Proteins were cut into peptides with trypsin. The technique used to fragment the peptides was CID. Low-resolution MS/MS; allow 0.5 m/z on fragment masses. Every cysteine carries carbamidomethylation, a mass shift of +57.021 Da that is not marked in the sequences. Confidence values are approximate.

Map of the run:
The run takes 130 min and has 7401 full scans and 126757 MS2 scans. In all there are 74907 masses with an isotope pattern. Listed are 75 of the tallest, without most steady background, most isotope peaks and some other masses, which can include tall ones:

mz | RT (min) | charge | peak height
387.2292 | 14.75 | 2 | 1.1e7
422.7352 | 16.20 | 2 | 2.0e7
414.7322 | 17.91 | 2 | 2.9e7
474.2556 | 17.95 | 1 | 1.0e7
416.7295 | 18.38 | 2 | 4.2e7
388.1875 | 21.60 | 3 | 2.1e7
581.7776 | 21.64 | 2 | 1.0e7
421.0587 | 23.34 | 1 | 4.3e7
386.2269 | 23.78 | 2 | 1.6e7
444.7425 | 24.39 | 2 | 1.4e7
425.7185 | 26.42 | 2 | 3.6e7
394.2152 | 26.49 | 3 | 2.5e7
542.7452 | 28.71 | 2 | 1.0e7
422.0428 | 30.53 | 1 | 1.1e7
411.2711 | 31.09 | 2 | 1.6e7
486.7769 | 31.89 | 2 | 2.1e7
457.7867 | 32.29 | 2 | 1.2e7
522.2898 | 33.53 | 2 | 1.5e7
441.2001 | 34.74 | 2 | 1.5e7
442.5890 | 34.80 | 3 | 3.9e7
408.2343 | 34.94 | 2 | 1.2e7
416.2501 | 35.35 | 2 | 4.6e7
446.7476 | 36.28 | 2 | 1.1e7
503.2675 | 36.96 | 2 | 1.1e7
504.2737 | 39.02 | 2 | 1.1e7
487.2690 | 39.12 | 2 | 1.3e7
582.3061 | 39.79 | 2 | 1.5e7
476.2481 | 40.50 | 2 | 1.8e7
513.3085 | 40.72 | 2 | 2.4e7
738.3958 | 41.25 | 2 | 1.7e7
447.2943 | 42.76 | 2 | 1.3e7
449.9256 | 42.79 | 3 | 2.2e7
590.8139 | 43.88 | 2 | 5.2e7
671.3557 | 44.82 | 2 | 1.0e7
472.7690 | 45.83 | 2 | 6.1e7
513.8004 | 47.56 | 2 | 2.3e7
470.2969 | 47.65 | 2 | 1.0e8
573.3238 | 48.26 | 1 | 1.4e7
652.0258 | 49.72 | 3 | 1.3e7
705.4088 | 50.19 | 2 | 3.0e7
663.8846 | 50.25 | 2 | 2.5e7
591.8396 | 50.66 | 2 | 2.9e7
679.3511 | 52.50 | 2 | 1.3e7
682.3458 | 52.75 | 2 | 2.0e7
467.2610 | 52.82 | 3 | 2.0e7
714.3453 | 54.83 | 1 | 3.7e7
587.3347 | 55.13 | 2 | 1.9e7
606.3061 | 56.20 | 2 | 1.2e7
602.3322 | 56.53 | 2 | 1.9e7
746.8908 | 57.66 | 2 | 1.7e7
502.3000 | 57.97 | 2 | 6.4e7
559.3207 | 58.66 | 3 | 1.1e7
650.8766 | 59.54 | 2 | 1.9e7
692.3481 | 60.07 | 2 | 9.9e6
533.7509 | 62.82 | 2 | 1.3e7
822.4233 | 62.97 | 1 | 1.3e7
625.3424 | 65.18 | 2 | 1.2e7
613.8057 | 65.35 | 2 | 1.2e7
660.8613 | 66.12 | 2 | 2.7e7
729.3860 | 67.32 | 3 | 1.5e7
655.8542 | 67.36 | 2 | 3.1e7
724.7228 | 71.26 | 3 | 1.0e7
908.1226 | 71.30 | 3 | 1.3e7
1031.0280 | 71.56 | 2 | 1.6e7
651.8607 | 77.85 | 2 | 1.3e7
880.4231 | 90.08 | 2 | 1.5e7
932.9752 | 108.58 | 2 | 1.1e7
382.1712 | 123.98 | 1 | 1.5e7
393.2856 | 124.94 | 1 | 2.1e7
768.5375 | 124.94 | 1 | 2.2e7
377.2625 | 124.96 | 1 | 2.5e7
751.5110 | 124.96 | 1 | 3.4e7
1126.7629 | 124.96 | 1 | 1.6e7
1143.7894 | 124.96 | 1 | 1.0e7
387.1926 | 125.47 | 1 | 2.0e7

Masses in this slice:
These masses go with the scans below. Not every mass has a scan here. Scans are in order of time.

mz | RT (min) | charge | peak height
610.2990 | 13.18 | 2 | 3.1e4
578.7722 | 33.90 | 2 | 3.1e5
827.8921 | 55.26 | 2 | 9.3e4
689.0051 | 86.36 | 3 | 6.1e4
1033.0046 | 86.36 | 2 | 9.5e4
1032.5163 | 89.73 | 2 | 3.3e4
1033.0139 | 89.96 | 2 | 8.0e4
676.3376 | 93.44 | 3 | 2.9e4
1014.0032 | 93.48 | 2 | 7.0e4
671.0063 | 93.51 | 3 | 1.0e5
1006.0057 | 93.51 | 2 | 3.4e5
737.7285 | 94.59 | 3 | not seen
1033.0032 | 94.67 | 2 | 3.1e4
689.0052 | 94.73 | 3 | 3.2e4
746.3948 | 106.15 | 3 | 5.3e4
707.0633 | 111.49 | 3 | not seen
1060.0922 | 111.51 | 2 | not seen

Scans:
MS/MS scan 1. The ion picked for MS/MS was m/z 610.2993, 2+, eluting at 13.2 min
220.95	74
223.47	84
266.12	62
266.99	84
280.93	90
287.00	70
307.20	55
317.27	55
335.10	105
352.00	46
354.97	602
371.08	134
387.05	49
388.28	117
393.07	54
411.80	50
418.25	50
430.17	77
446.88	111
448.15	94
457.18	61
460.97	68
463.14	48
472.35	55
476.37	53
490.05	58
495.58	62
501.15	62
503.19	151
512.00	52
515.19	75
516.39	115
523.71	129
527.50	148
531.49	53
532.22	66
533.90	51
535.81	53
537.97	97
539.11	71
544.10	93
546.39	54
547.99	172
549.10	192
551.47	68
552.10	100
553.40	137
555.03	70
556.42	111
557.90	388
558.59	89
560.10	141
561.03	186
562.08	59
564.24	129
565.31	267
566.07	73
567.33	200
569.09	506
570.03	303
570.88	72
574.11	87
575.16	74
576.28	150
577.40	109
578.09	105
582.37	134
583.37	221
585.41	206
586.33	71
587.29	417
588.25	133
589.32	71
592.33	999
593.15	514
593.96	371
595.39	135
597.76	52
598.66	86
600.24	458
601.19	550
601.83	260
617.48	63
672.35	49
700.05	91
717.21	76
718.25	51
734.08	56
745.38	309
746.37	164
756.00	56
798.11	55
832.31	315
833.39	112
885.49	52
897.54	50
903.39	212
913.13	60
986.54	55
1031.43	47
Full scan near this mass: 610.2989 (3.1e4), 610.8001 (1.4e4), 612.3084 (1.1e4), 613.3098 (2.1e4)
Peptide matches:
- STGAASGANPATSK	high
Identified fragments: y3 at 335.10; b5 or y4-H2O at 388.28; b6-H2O at 457.18; y5 at 503.19; y12^2+ at 516.39; b7 at 532.22; parent-H2O^2+ at 601.19; b9 at 717.21; y8 at 745.38; y8 13C at 746.37; y9 at 832.31; y9 13C at 833.39; y10 at 903.39; b12 at 986.54; y12 at 1031.43

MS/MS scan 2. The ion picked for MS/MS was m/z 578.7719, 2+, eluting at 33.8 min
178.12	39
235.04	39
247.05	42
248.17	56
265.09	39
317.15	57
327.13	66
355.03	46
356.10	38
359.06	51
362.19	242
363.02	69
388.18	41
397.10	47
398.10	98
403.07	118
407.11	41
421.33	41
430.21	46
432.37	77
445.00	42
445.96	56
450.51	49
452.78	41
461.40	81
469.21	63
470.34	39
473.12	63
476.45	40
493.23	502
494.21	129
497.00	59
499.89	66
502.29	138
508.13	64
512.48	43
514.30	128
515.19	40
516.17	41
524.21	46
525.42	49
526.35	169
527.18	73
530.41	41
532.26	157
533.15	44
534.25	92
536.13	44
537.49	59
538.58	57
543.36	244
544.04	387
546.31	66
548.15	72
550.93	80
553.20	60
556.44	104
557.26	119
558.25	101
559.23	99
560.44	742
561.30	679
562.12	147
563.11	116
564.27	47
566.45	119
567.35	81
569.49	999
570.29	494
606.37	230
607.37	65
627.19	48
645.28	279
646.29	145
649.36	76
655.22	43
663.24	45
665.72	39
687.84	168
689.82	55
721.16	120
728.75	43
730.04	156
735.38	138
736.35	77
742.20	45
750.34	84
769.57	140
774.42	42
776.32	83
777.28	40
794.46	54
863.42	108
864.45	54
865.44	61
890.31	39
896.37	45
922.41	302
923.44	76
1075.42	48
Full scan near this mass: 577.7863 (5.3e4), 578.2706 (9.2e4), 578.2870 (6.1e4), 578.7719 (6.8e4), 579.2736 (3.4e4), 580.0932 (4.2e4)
Peptide matches:
- AYGDTFNAAAR	fairly high
Identified fragments: b2 at 235.04; y3 at 317.15; y4 at 388.18; b4 at 407.11; y5 at 502.29; b5 at 508.13; y10^2+ at 543.36; parent-H2O^2+ at 569.49; y6 at 649.36; b6 at 655.22; y7 at 750.34; b7 at 769.57; y8 at 865.44; y9 at 922.41; y9 13C at 923.44

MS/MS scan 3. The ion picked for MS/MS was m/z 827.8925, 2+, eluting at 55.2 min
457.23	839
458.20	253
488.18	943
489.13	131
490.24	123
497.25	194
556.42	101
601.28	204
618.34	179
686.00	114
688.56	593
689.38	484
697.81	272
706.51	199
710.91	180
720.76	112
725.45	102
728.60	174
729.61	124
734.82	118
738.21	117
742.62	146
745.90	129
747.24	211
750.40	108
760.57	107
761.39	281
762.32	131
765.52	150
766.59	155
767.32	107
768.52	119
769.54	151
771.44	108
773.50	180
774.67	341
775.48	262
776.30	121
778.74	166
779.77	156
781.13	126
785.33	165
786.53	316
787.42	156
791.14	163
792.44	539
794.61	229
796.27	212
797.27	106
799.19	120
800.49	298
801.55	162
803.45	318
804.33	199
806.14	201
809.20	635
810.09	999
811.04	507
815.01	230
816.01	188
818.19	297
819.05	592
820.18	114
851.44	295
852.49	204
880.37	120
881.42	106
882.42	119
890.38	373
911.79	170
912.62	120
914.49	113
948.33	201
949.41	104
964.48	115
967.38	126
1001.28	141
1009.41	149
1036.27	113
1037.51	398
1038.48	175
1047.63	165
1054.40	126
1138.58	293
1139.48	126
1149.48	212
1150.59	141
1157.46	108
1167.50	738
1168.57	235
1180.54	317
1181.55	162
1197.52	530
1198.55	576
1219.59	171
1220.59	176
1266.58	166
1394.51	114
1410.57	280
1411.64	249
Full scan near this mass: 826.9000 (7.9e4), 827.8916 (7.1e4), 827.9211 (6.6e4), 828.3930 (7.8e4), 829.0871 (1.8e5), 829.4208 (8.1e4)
Peptide matches:
- IFQQTFECLPDEK	high
Identified fragments: y4 at 488.18; y4 13C at 489.13; y5 or b5-NH3 at 601.28; b5 at 618.34; y11^2+ at 697.81; y6 at 761.39; y6 13C at 762.32; parent-H2O^2+ at 819.05; y7 at 890.38; y8 at 1037.51; y8 13C at 1038.48; b8 at 1054.40; y9 at 1138.58; y9 13C at 1139.48; b9 at 1167.50; b9 13C at 1168.57; y10 at 1266.58

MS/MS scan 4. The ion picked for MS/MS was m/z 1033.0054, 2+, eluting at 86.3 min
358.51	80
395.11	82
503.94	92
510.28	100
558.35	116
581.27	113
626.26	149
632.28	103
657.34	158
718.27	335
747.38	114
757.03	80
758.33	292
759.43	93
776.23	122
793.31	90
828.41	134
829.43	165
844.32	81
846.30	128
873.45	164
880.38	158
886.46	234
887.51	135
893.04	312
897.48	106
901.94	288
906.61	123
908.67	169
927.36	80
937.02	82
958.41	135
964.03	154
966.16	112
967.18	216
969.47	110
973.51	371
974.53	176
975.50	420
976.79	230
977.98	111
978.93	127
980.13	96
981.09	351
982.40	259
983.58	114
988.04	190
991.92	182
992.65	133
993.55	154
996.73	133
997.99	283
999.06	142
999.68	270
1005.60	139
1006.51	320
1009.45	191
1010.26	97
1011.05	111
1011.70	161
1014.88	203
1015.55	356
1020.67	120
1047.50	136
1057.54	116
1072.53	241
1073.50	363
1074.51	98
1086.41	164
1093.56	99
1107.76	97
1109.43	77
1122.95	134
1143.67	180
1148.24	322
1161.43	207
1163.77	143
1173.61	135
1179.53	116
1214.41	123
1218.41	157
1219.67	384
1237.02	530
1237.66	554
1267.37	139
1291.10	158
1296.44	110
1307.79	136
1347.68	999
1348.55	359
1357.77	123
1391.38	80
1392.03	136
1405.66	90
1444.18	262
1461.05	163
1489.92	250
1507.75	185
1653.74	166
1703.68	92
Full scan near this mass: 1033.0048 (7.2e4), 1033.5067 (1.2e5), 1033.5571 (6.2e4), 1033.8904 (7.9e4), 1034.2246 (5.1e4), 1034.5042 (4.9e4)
Peptide matches:
- DFVN(+0.98)GAIGAFVSGATVYGYR	fairly high
Identified fragments: y3 at 395.11; y4 at 558.35; y5 at 657.34; b7 at 718.27; a8 at 747.38; b8-NH3 or y6 at 758.33; b9-H2O at 828.41; y7 or b9-NH3 at 829.43; b9 at 846.30; y8 at 886.46; y8 13C at 887.51; y18-H2O^2+ at 893.04; y18^2+ at 901.94; y9 at 973.51; y9 13C at 974.53; y19^2+ or b10-H2O at 975.50; b10 at 993.55; y10 at 1072.53; b12 at 1179.53; y11 at 1219.67; b14 at 1307.79; y13 at 1347.68; y13 13C at 1348.55; b16 at 1507.75

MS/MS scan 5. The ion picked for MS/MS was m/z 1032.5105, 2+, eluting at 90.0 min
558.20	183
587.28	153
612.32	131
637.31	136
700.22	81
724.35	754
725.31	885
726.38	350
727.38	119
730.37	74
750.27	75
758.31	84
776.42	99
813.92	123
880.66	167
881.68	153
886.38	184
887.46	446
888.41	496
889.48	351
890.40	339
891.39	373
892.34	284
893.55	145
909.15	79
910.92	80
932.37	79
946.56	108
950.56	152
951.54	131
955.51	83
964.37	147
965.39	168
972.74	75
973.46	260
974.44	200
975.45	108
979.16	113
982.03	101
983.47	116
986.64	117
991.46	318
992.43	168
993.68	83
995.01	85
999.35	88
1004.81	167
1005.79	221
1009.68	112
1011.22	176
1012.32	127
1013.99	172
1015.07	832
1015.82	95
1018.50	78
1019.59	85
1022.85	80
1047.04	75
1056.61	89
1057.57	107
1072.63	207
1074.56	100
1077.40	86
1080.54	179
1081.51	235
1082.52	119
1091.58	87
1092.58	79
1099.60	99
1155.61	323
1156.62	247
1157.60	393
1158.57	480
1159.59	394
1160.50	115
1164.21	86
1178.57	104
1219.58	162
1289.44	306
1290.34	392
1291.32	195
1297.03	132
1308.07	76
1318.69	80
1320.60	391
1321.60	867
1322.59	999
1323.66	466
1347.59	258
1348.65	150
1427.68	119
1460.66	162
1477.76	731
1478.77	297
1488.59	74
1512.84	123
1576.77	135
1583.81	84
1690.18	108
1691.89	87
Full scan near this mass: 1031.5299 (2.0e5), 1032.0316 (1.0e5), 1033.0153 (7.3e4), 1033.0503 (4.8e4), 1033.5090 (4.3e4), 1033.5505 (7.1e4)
Against scan 4, this peptide measures about 0.99 Da lighter. Shared peaks include that scan's y4, y8, y9, y10, y11 and y13.
Peptide matches:
- DFVNGAIGAFVSGATVYGYR	fairly high
Identified fragments: y4 at 558.20; b6-NH3 at 587.28; b7-NH3 at 700.22; y6 at 758.31; y8 at 886.38; y9 at 973.46; y10 at 1072.63; b11-NH3 at 1074.56; b11 at 1091.58; b12 at 1178.57; y11 at 1219.58; y12 at 1290.34; y12 13C at 1291.32; y13 at 1347.59; y13 13C at 1348.65; y14 at 1460.66; b16-H2O at 1488.59

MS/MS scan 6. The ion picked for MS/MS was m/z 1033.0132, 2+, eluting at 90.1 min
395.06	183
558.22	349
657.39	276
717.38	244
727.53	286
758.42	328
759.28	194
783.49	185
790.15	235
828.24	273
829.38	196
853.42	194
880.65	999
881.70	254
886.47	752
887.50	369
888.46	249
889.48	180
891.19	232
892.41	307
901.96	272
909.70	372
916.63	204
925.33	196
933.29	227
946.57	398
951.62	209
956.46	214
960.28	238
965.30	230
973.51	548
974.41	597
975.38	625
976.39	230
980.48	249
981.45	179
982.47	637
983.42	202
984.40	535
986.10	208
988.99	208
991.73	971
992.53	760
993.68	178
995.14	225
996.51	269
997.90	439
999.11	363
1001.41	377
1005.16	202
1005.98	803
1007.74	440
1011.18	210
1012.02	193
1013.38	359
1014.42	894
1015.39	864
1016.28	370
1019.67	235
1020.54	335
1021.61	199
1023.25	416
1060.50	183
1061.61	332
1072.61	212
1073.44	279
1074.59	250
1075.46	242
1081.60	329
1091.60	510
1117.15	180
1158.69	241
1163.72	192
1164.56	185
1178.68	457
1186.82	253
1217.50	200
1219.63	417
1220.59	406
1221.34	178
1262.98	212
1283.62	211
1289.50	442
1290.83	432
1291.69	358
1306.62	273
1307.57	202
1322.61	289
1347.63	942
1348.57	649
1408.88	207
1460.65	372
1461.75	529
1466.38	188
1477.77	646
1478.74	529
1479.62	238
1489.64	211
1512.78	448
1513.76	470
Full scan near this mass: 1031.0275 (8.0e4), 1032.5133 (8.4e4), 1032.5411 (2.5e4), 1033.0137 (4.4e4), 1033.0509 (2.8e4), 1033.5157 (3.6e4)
Peptide matches:
- DFVNGAIGAFVSGATVYGYR at M+1	high
Identified fragments: y4 at 558.22; y5 at 657.39; b7 at 717.38; y6 at 758.42; y6 13C at 759.28; y8 at 886.47; y8 13C at 887.50; y9-NH3 at 956.46; y9 at 973.51; parent-H2O^2+ at 1023.25; y10 at 1072.61; b11 at 1091.60; b12 at 1178.68; y11 at 1219.63; y12 at 1290.83; y12 13C at 1291.69; b14 at 1306.62; b14 13C at 1307.57; y13 at 1347.63; y13 13C at 1348.57; y14 at 1460.65

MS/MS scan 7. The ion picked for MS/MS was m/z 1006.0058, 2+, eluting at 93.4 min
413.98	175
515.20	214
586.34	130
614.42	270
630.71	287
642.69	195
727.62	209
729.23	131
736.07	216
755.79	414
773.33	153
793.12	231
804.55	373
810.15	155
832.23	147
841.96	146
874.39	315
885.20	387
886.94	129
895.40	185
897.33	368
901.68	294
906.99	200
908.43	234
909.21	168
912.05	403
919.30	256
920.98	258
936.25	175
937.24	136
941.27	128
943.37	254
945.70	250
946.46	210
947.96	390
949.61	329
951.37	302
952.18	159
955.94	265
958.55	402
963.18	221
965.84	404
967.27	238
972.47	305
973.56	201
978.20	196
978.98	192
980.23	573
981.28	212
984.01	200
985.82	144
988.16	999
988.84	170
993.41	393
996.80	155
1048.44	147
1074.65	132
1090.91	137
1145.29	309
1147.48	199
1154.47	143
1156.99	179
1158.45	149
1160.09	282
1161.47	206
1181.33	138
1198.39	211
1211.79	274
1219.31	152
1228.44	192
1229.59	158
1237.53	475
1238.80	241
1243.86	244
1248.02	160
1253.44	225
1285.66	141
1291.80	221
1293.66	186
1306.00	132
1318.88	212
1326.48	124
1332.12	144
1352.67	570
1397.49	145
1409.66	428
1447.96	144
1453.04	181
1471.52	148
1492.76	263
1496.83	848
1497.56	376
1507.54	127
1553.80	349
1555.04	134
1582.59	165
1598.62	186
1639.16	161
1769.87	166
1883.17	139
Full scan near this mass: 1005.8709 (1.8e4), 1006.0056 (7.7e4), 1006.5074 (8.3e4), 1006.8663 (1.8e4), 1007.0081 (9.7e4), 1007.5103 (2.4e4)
Peptide matches:
- AVAGDTSGDYESMLLALLGK	high
Identified fragments: b5 at 413.98; b6 at 515.20; y6 at 614.42; y7 at 727.62; y17^2+ at 885.20; b10-H2O at 919.30; y18^2+ at 920.98; y9 at 945.70; b11-H2O at 1048.44; y10 at 1074.65; y11 at 1237.53; y12 at 1352.67; b14 at 1397.49; y13 at 1409.66; b15-H2O at 1492.76; y14 at 1496.83; y17 at 1769.87

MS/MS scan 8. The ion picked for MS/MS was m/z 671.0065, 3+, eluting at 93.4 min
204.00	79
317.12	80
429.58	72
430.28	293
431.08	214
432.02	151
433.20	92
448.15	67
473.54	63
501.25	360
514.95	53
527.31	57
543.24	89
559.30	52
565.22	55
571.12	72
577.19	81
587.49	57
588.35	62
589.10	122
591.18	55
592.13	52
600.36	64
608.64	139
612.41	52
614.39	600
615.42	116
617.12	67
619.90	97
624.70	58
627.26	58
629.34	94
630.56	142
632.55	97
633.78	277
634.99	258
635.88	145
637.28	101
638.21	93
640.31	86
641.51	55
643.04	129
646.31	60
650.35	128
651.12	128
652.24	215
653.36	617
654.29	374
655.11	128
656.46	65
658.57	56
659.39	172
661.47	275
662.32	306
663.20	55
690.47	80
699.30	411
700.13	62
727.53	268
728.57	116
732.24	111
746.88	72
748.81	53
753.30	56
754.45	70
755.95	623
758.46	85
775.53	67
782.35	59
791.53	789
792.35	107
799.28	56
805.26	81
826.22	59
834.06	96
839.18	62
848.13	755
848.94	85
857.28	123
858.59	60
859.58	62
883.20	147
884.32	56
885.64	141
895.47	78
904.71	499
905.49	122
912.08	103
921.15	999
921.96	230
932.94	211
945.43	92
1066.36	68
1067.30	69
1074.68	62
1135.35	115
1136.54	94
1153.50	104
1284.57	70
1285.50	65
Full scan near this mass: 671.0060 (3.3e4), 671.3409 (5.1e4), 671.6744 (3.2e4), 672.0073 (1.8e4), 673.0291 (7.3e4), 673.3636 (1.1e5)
Same neutral mass as scan 7, at another charge and at about the same time. The peaks in common include scan 7's y6, y7, y9, y10, y17^2+ and y18^2+.
Peptide matches:
- AVAGDTSGDYESMLLALLGK	high
Identified fragments: y2 at 204.00; y3 at 317.12; y4 at 430.28; y5 at 501.25; b12^2+ at 577.19; y6 at 614.39; y6 13C at 615.42; b13-H2O^2+ at 633.78; b13^2+ at 643.04; b8 at 659.39; b14-H2O^2+ at 690.47; b14^2+ at 699.30; y7 at 727.53; y7 13C at 728.57; b15-H2O^2+ at 746.88; y14^2+ at 748.81; b15^2+ at 755.95; b16-H2O^2+ at 782.35; b16^2+ at 791.53; b17^2+ at 848.13; y16^2+ at 857.28; y8 at 858.59; y17^2+ at 885.64; b18-H2O^2+ at 895.47; b18^2+ at 904.71; y18-H2O^2+ at 912.08; y18^2+ at 921.15; b19^2+ at 932.94; y9 at 945.43; b11 at 1066.36; y10 at 1074.68; b12 at 1153.50; b13 at 1284.57; b13 13C at 1285.50

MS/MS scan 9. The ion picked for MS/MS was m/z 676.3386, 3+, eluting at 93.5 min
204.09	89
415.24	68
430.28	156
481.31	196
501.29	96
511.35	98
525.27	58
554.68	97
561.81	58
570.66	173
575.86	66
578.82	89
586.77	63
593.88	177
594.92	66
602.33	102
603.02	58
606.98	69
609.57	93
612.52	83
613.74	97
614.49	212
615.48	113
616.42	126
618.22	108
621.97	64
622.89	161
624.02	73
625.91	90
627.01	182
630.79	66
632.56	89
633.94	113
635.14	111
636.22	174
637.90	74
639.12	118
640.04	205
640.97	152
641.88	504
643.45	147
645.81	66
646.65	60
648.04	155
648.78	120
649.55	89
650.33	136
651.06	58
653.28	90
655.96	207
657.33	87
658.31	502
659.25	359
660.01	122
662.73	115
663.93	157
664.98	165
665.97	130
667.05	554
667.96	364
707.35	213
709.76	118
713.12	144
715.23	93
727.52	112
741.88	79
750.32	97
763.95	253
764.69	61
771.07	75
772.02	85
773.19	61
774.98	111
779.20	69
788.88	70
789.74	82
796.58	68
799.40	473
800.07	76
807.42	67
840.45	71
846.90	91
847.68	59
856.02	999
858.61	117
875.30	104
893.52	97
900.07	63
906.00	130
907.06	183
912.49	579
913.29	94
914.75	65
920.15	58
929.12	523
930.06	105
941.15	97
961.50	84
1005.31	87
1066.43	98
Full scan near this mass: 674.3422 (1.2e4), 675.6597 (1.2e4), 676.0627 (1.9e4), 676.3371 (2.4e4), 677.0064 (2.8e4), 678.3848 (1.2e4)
Compared with scan 8, the neutral mass is about 16.00 Da heavier. The peaks in common include that scan's b11, y2, y4, y5, y6 and y7. Moved by the same mass, divided by the ion's charge: scan 8's b14^2+ to 707.35, b15^2+ to 763.95, b16^2+ to 799.40, b17^2+ to 856.02, b18^2+ to 912.49.
Peptide matches:
- AVAGDTSGDYESM(+15.99)LLALLGK	high
Identified fragments: y2 at 204.09; y4 at 430.28; y5 at 501.29; b7 at 602.33; y6 at 614.49; y6 13C at 615.48; b13-H2O^2+ at 641.88; b14^2+ at 707.35; y7 at 727.52; b15^2+ at 763.95; b16^2+ at 799.40; y15^2+ at 807.42; b17^2+ at 856.02; y17^2+ at 893.52; b18^2+ at 912.49; y18^2+ at 929.12; b19^2+ at 941.15; y9 at 961.50; b11 at 1066.43

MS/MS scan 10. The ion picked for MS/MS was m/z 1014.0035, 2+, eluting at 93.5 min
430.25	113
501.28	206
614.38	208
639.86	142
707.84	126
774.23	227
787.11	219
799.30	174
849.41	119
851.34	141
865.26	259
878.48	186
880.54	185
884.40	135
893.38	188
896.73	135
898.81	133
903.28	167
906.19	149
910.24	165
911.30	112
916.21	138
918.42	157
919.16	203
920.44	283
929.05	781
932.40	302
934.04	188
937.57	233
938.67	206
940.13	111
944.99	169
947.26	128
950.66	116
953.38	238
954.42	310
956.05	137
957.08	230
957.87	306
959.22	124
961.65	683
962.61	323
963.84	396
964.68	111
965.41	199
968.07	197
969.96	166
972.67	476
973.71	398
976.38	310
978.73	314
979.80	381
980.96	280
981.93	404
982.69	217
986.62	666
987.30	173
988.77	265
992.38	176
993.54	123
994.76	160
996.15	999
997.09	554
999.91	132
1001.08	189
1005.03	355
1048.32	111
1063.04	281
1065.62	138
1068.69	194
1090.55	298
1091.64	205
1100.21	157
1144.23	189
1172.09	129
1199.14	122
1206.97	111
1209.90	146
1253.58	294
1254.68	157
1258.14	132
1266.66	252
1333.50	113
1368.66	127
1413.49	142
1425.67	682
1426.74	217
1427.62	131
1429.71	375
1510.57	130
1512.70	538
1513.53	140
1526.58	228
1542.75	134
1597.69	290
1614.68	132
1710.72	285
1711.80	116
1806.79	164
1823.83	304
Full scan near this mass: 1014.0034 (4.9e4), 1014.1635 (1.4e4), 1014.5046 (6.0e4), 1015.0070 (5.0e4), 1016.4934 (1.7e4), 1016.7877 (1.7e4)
Same neutral mass as scan 9, in a different charge state and at about the same time. Shared peaks include that scan's y4, y5, y6, y9, y17^2+ and y18^2+.
Peptide matches:
- AVAGDTSGDYESM(+15.99)LLALLGK	high
Identified fragments: y4 at 430.25; y5 at 501.28; y6 at 614.38; b9 at 774.23; y17^2+ at 893.38; y18^2+ at 929.05; y9 at 961.65; y9 13C at 962.61; y19^2+ at 978.73; parent-H2O^2+ at 1005.03; b11-H2O at 1048.32; y10 at 1090.55; y10 13C at 1091.64; y11 at 1253.58; y11 13C at 1254.68; y12 at 1368.66; b14 at 1413.49; y13 at 1425.67; y13 13C at 1426.74; y14 at 1512.70; y14 13C at 1513.53; b15 at 1526.58; b16 at 1597.69; b17 at 1710.72; b18 at 1823.83

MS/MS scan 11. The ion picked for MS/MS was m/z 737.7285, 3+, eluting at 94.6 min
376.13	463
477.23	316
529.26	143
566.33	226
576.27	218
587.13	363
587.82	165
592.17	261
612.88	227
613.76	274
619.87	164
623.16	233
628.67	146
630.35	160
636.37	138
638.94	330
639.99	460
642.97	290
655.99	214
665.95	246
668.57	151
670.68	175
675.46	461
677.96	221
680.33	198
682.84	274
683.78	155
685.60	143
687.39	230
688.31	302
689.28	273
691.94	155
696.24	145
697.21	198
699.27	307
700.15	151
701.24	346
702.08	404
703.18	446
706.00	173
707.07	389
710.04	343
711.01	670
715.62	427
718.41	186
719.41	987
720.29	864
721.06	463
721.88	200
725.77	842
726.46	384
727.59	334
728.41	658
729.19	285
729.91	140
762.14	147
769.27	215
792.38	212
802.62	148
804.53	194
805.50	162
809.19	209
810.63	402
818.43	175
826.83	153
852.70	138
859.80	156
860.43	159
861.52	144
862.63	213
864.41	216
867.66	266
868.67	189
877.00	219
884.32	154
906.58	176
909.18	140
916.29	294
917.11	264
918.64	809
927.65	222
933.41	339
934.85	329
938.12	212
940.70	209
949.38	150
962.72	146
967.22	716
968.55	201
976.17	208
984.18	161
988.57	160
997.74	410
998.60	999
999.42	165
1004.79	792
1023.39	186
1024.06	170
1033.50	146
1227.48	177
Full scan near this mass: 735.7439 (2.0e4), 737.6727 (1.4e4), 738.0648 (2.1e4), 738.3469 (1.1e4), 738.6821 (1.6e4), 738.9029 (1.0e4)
Peptide matches:
- LFSMINNLPTIYEVVTGTAK	high
Identified fragments: y4 at 376.13; y5 at 477.23; b10^2+ at 566.33; y6 at 576.27; b5 at 592.17; y12^2+ at 639.99; y7 at 675.46; y13^2+ at 696.24; y8 at 804.53; y15^2+ at 810.63; b14^2+ at 818.43; b16^2+ at 918.64; b8 at 933.41; y18^2+ at 976.17; b18^2+ at 997.74

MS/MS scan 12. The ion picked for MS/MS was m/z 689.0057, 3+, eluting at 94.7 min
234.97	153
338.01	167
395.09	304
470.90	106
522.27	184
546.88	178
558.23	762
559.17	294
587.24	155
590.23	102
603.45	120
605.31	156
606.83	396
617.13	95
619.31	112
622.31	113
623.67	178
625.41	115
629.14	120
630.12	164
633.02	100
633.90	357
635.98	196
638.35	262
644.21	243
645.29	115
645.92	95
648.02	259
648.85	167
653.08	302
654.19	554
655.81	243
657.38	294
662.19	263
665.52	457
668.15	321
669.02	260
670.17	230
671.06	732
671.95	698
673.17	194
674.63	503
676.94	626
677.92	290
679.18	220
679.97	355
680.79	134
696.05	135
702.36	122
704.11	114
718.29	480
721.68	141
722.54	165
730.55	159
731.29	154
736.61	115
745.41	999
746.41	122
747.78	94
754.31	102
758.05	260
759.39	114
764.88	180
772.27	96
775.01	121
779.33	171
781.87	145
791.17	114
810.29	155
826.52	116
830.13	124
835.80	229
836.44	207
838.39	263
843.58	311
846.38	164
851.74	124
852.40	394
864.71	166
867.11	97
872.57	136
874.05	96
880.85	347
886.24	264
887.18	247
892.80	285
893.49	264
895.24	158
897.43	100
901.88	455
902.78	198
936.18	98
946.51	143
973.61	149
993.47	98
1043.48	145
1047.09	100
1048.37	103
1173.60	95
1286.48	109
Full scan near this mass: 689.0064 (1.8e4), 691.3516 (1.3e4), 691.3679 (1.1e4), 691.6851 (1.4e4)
Same neutral mass as scan 4, in a different charge state, but 8 min later. Recurring here: that scan's b9, b10, y3, y4, y5, y8, y9 and y18^2+.
Peptide matches:
- DFVN(+0.98)GAIGAFVSGATVYGYR	fairly high
Identified fragments: a2 at 234.97; y2 at 338.01; y3 at 395.09; b11^2+ at 546.88; y4 at 558.23; y4 13C at 559.17; b6-H2O at 587.24; b12^2+ at 590.23; b6 at 605.31; b14^2+ at 654.19; y5 at 657.38; y13^2+ at 674.63; b7 at 718.29; b16-H2O^2+ at 745.41; b16^2+ at 754.31; b17^2+ at 835.80; b9 at 846.38; y17^2+ at 852.40; b18^2+ at 864.71; y8 at 886.24; y18^2+ at 901.88; y9 at 973.61; b10 at 993.47

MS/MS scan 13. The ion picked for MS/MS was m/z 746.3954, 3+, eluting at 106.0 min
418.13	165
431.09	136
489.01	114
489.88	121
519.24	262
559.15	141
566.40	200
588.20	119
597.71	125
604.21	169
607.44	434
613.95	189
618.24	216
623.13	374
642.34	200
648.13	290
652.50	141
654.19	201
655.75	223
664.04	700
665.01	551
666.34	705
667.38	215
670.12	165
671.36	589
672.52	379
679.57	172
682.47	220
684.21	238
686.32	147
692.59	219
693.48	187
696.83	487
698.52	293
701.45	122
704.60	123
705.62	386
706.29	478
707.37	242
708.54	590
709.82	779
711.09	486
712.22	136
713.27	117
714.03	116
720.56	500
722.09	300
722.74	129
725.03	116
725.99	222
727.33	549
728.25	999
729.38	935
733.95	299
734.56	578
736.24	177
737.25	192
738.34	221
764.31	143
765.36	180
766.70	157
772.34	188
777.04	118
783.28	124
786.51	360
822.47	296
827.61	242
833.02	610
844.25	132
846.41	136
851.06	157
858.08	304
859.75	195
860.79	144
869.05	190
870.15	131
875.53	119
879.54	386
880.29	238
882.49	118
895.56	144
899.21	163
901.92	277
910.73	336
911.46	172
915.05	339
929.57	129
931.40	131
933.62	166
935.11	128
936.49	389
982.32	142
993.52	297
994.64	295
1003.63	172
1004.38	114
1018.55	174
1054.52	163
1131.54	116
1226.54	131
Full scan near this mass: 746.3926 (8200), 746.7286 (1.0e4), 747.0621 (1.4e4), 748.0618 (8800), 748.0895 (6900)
Peptide matches:
- EFATASVLQALLGGGGVFTWGR	high
Identified fragments: y3 at 418.13; y4 at 519.24; b11^2+ at 566.40; b6 at 607.44; b12^2+ at 623.13; y5 at 666.34; y5 13C at 667.38; b7 at 706.29; b7 13C at 707.37; b15^2+ at 708.54; y14^2+ at 709.82; y6 at 765.36; y15^2+ at 766.70; b17^2+ at 786.51; y7 at 822.47; y8 at 879.54; b19^2+ at 910.73; y9 at 936.49; y10 at 993.52; b20^2+ at 1003.63; b10 at 1018.55; y21^2+ at 1054.52; b11 at 1131.54

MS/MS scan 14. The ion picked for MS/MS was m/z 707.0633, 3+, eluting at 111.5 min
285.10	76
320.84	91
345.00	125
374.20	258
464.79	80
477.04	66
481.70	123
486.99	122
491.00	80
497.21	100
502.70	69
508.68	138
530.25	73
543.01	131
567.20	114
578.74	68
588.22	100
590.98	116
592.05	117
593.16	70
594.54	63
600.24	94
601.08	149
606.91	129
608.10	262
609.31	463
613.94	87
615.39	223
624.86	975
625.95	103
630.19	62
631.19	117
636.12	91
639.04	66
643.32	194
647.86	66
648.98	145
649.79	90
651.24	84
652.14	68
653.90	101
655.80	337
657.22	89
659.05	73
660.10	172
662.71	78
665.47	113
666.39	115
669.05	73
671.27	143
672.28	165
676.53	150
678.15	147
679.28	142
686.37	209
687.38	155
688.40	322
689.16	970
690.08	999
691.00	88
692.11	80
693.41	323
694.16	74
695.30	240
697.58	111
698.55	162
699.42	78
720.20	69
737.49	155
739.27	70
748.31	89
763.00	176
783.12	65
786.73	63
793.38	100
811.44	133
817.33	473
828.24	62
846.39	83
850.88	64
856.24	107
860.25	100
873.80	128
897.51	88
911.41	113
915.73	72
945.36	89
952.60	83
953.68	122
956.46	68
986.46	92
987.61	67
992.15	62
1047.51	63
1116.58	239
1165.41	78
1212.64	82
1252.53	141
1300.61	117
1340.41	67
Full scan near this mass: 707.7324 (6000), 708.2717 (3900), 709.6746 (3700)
Peptide matches:
- VDQATLFDLILAANFLNIK	low
Identified fragments: y3 at 374.20; b5-H2O at 497.21; y11^2+ or b11^2+ at 615.39; b13^2+ at 686.37; y6 at 748.31; b15^2+ at 817.33; b16^2+ at 873.80; b10 or y10 at 1116.58; b12 at 1300.61

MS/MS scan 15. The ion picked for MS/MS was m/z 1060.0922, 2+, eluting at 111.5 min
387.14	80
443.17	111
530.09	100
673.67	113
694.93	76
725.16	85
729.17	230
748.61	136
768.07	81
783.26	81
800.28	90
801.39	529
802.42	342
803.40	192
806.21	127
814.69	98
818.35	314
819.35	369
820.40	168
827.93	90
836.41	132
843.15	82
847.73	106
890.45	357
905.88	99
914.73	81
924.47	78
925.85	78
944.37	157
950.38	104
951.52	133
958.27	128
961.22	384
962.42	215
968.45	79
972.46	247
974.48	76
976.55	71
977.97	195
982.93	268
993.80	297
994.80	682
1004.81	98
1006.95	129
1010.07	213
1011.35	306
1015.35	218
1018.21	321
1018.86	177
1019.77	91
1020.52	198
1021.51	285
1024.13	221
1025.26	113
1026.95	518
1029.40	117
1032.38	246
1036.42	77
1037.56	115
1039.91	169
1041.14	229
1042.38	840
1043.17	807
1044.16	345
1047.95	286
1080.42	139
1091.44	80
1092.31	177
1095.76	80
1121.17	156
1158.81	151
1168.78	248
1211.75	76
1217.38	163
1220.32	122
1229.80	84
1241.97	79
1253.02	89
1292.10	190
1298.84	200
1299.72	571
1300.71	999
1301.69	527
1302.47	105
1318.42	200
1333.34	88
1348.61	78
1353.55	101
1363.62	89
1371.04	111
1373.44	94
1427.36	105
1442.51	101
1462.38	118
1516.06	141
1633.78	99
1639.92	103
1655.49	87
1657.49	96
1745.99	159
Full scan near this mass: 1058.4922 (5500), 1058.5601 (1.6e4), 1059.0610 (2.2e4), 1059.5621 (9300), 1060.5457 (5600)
Peptide matches:
- VDQATLFDLILAANFLNIK	fairly high
Identified fragments: y6 at 748.61; y7-H2O at 801.39; y7-H2O 13C at 802.42; y7 at 819.35; y7 13C at 820.40; y8 or b8 at 890.45; y11 or b11 at 1229.80; b12 at 1300.71; b12 13C at 1301.69; b16 at 1745.99

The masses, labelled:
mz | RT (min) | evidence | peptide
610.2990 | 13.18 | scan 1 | STGAASGANPATSK
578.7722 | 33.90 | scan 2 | AYGDTFNAAAR
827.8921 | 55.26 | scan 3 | IFQQTFECLPDEK
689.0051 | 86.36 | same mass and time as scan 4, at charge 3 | DFVN(+0.98)GAIGAFVSGATVYGYR
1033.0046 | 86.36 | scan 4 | DFVN(+0.98)GAIGAFVSGATVYGYR
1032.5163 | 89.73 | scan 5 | DFVNGAIGAFVSGATVYGYR
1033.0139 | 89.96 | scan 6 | DFVNGAIGAFVSGATVYGYR at M+1
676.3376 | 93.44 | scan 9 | AVAGDTSGDYESM(+15.99)LLALLGK
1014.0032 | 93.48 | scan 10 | AVAGDTSGDYESM(+15.99)LLALLGK
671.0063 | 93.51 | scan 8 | AVAGDTSGDYESMLLALLGK
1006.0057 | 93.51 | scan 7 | AVAGDTSGDYESMLLALLGK
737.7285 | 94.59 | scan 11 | LFSMINNLPTIYEVVTGTAK
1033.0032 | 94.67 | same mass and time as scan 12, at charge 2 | DFVN(+0.98)GAIGAFVSGATVYGYR
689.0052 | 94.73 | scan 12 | DFVN(+0.98)GAIGAFVSGATVYGYR
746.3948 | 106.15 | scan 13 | EFATASVLQALLGGGGVFTWGR
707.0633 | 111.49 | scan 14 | VDQATLFDLILAANFLNIK (uncertain)
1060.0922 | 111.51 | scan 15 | VDQATLFDLILAANFLNIK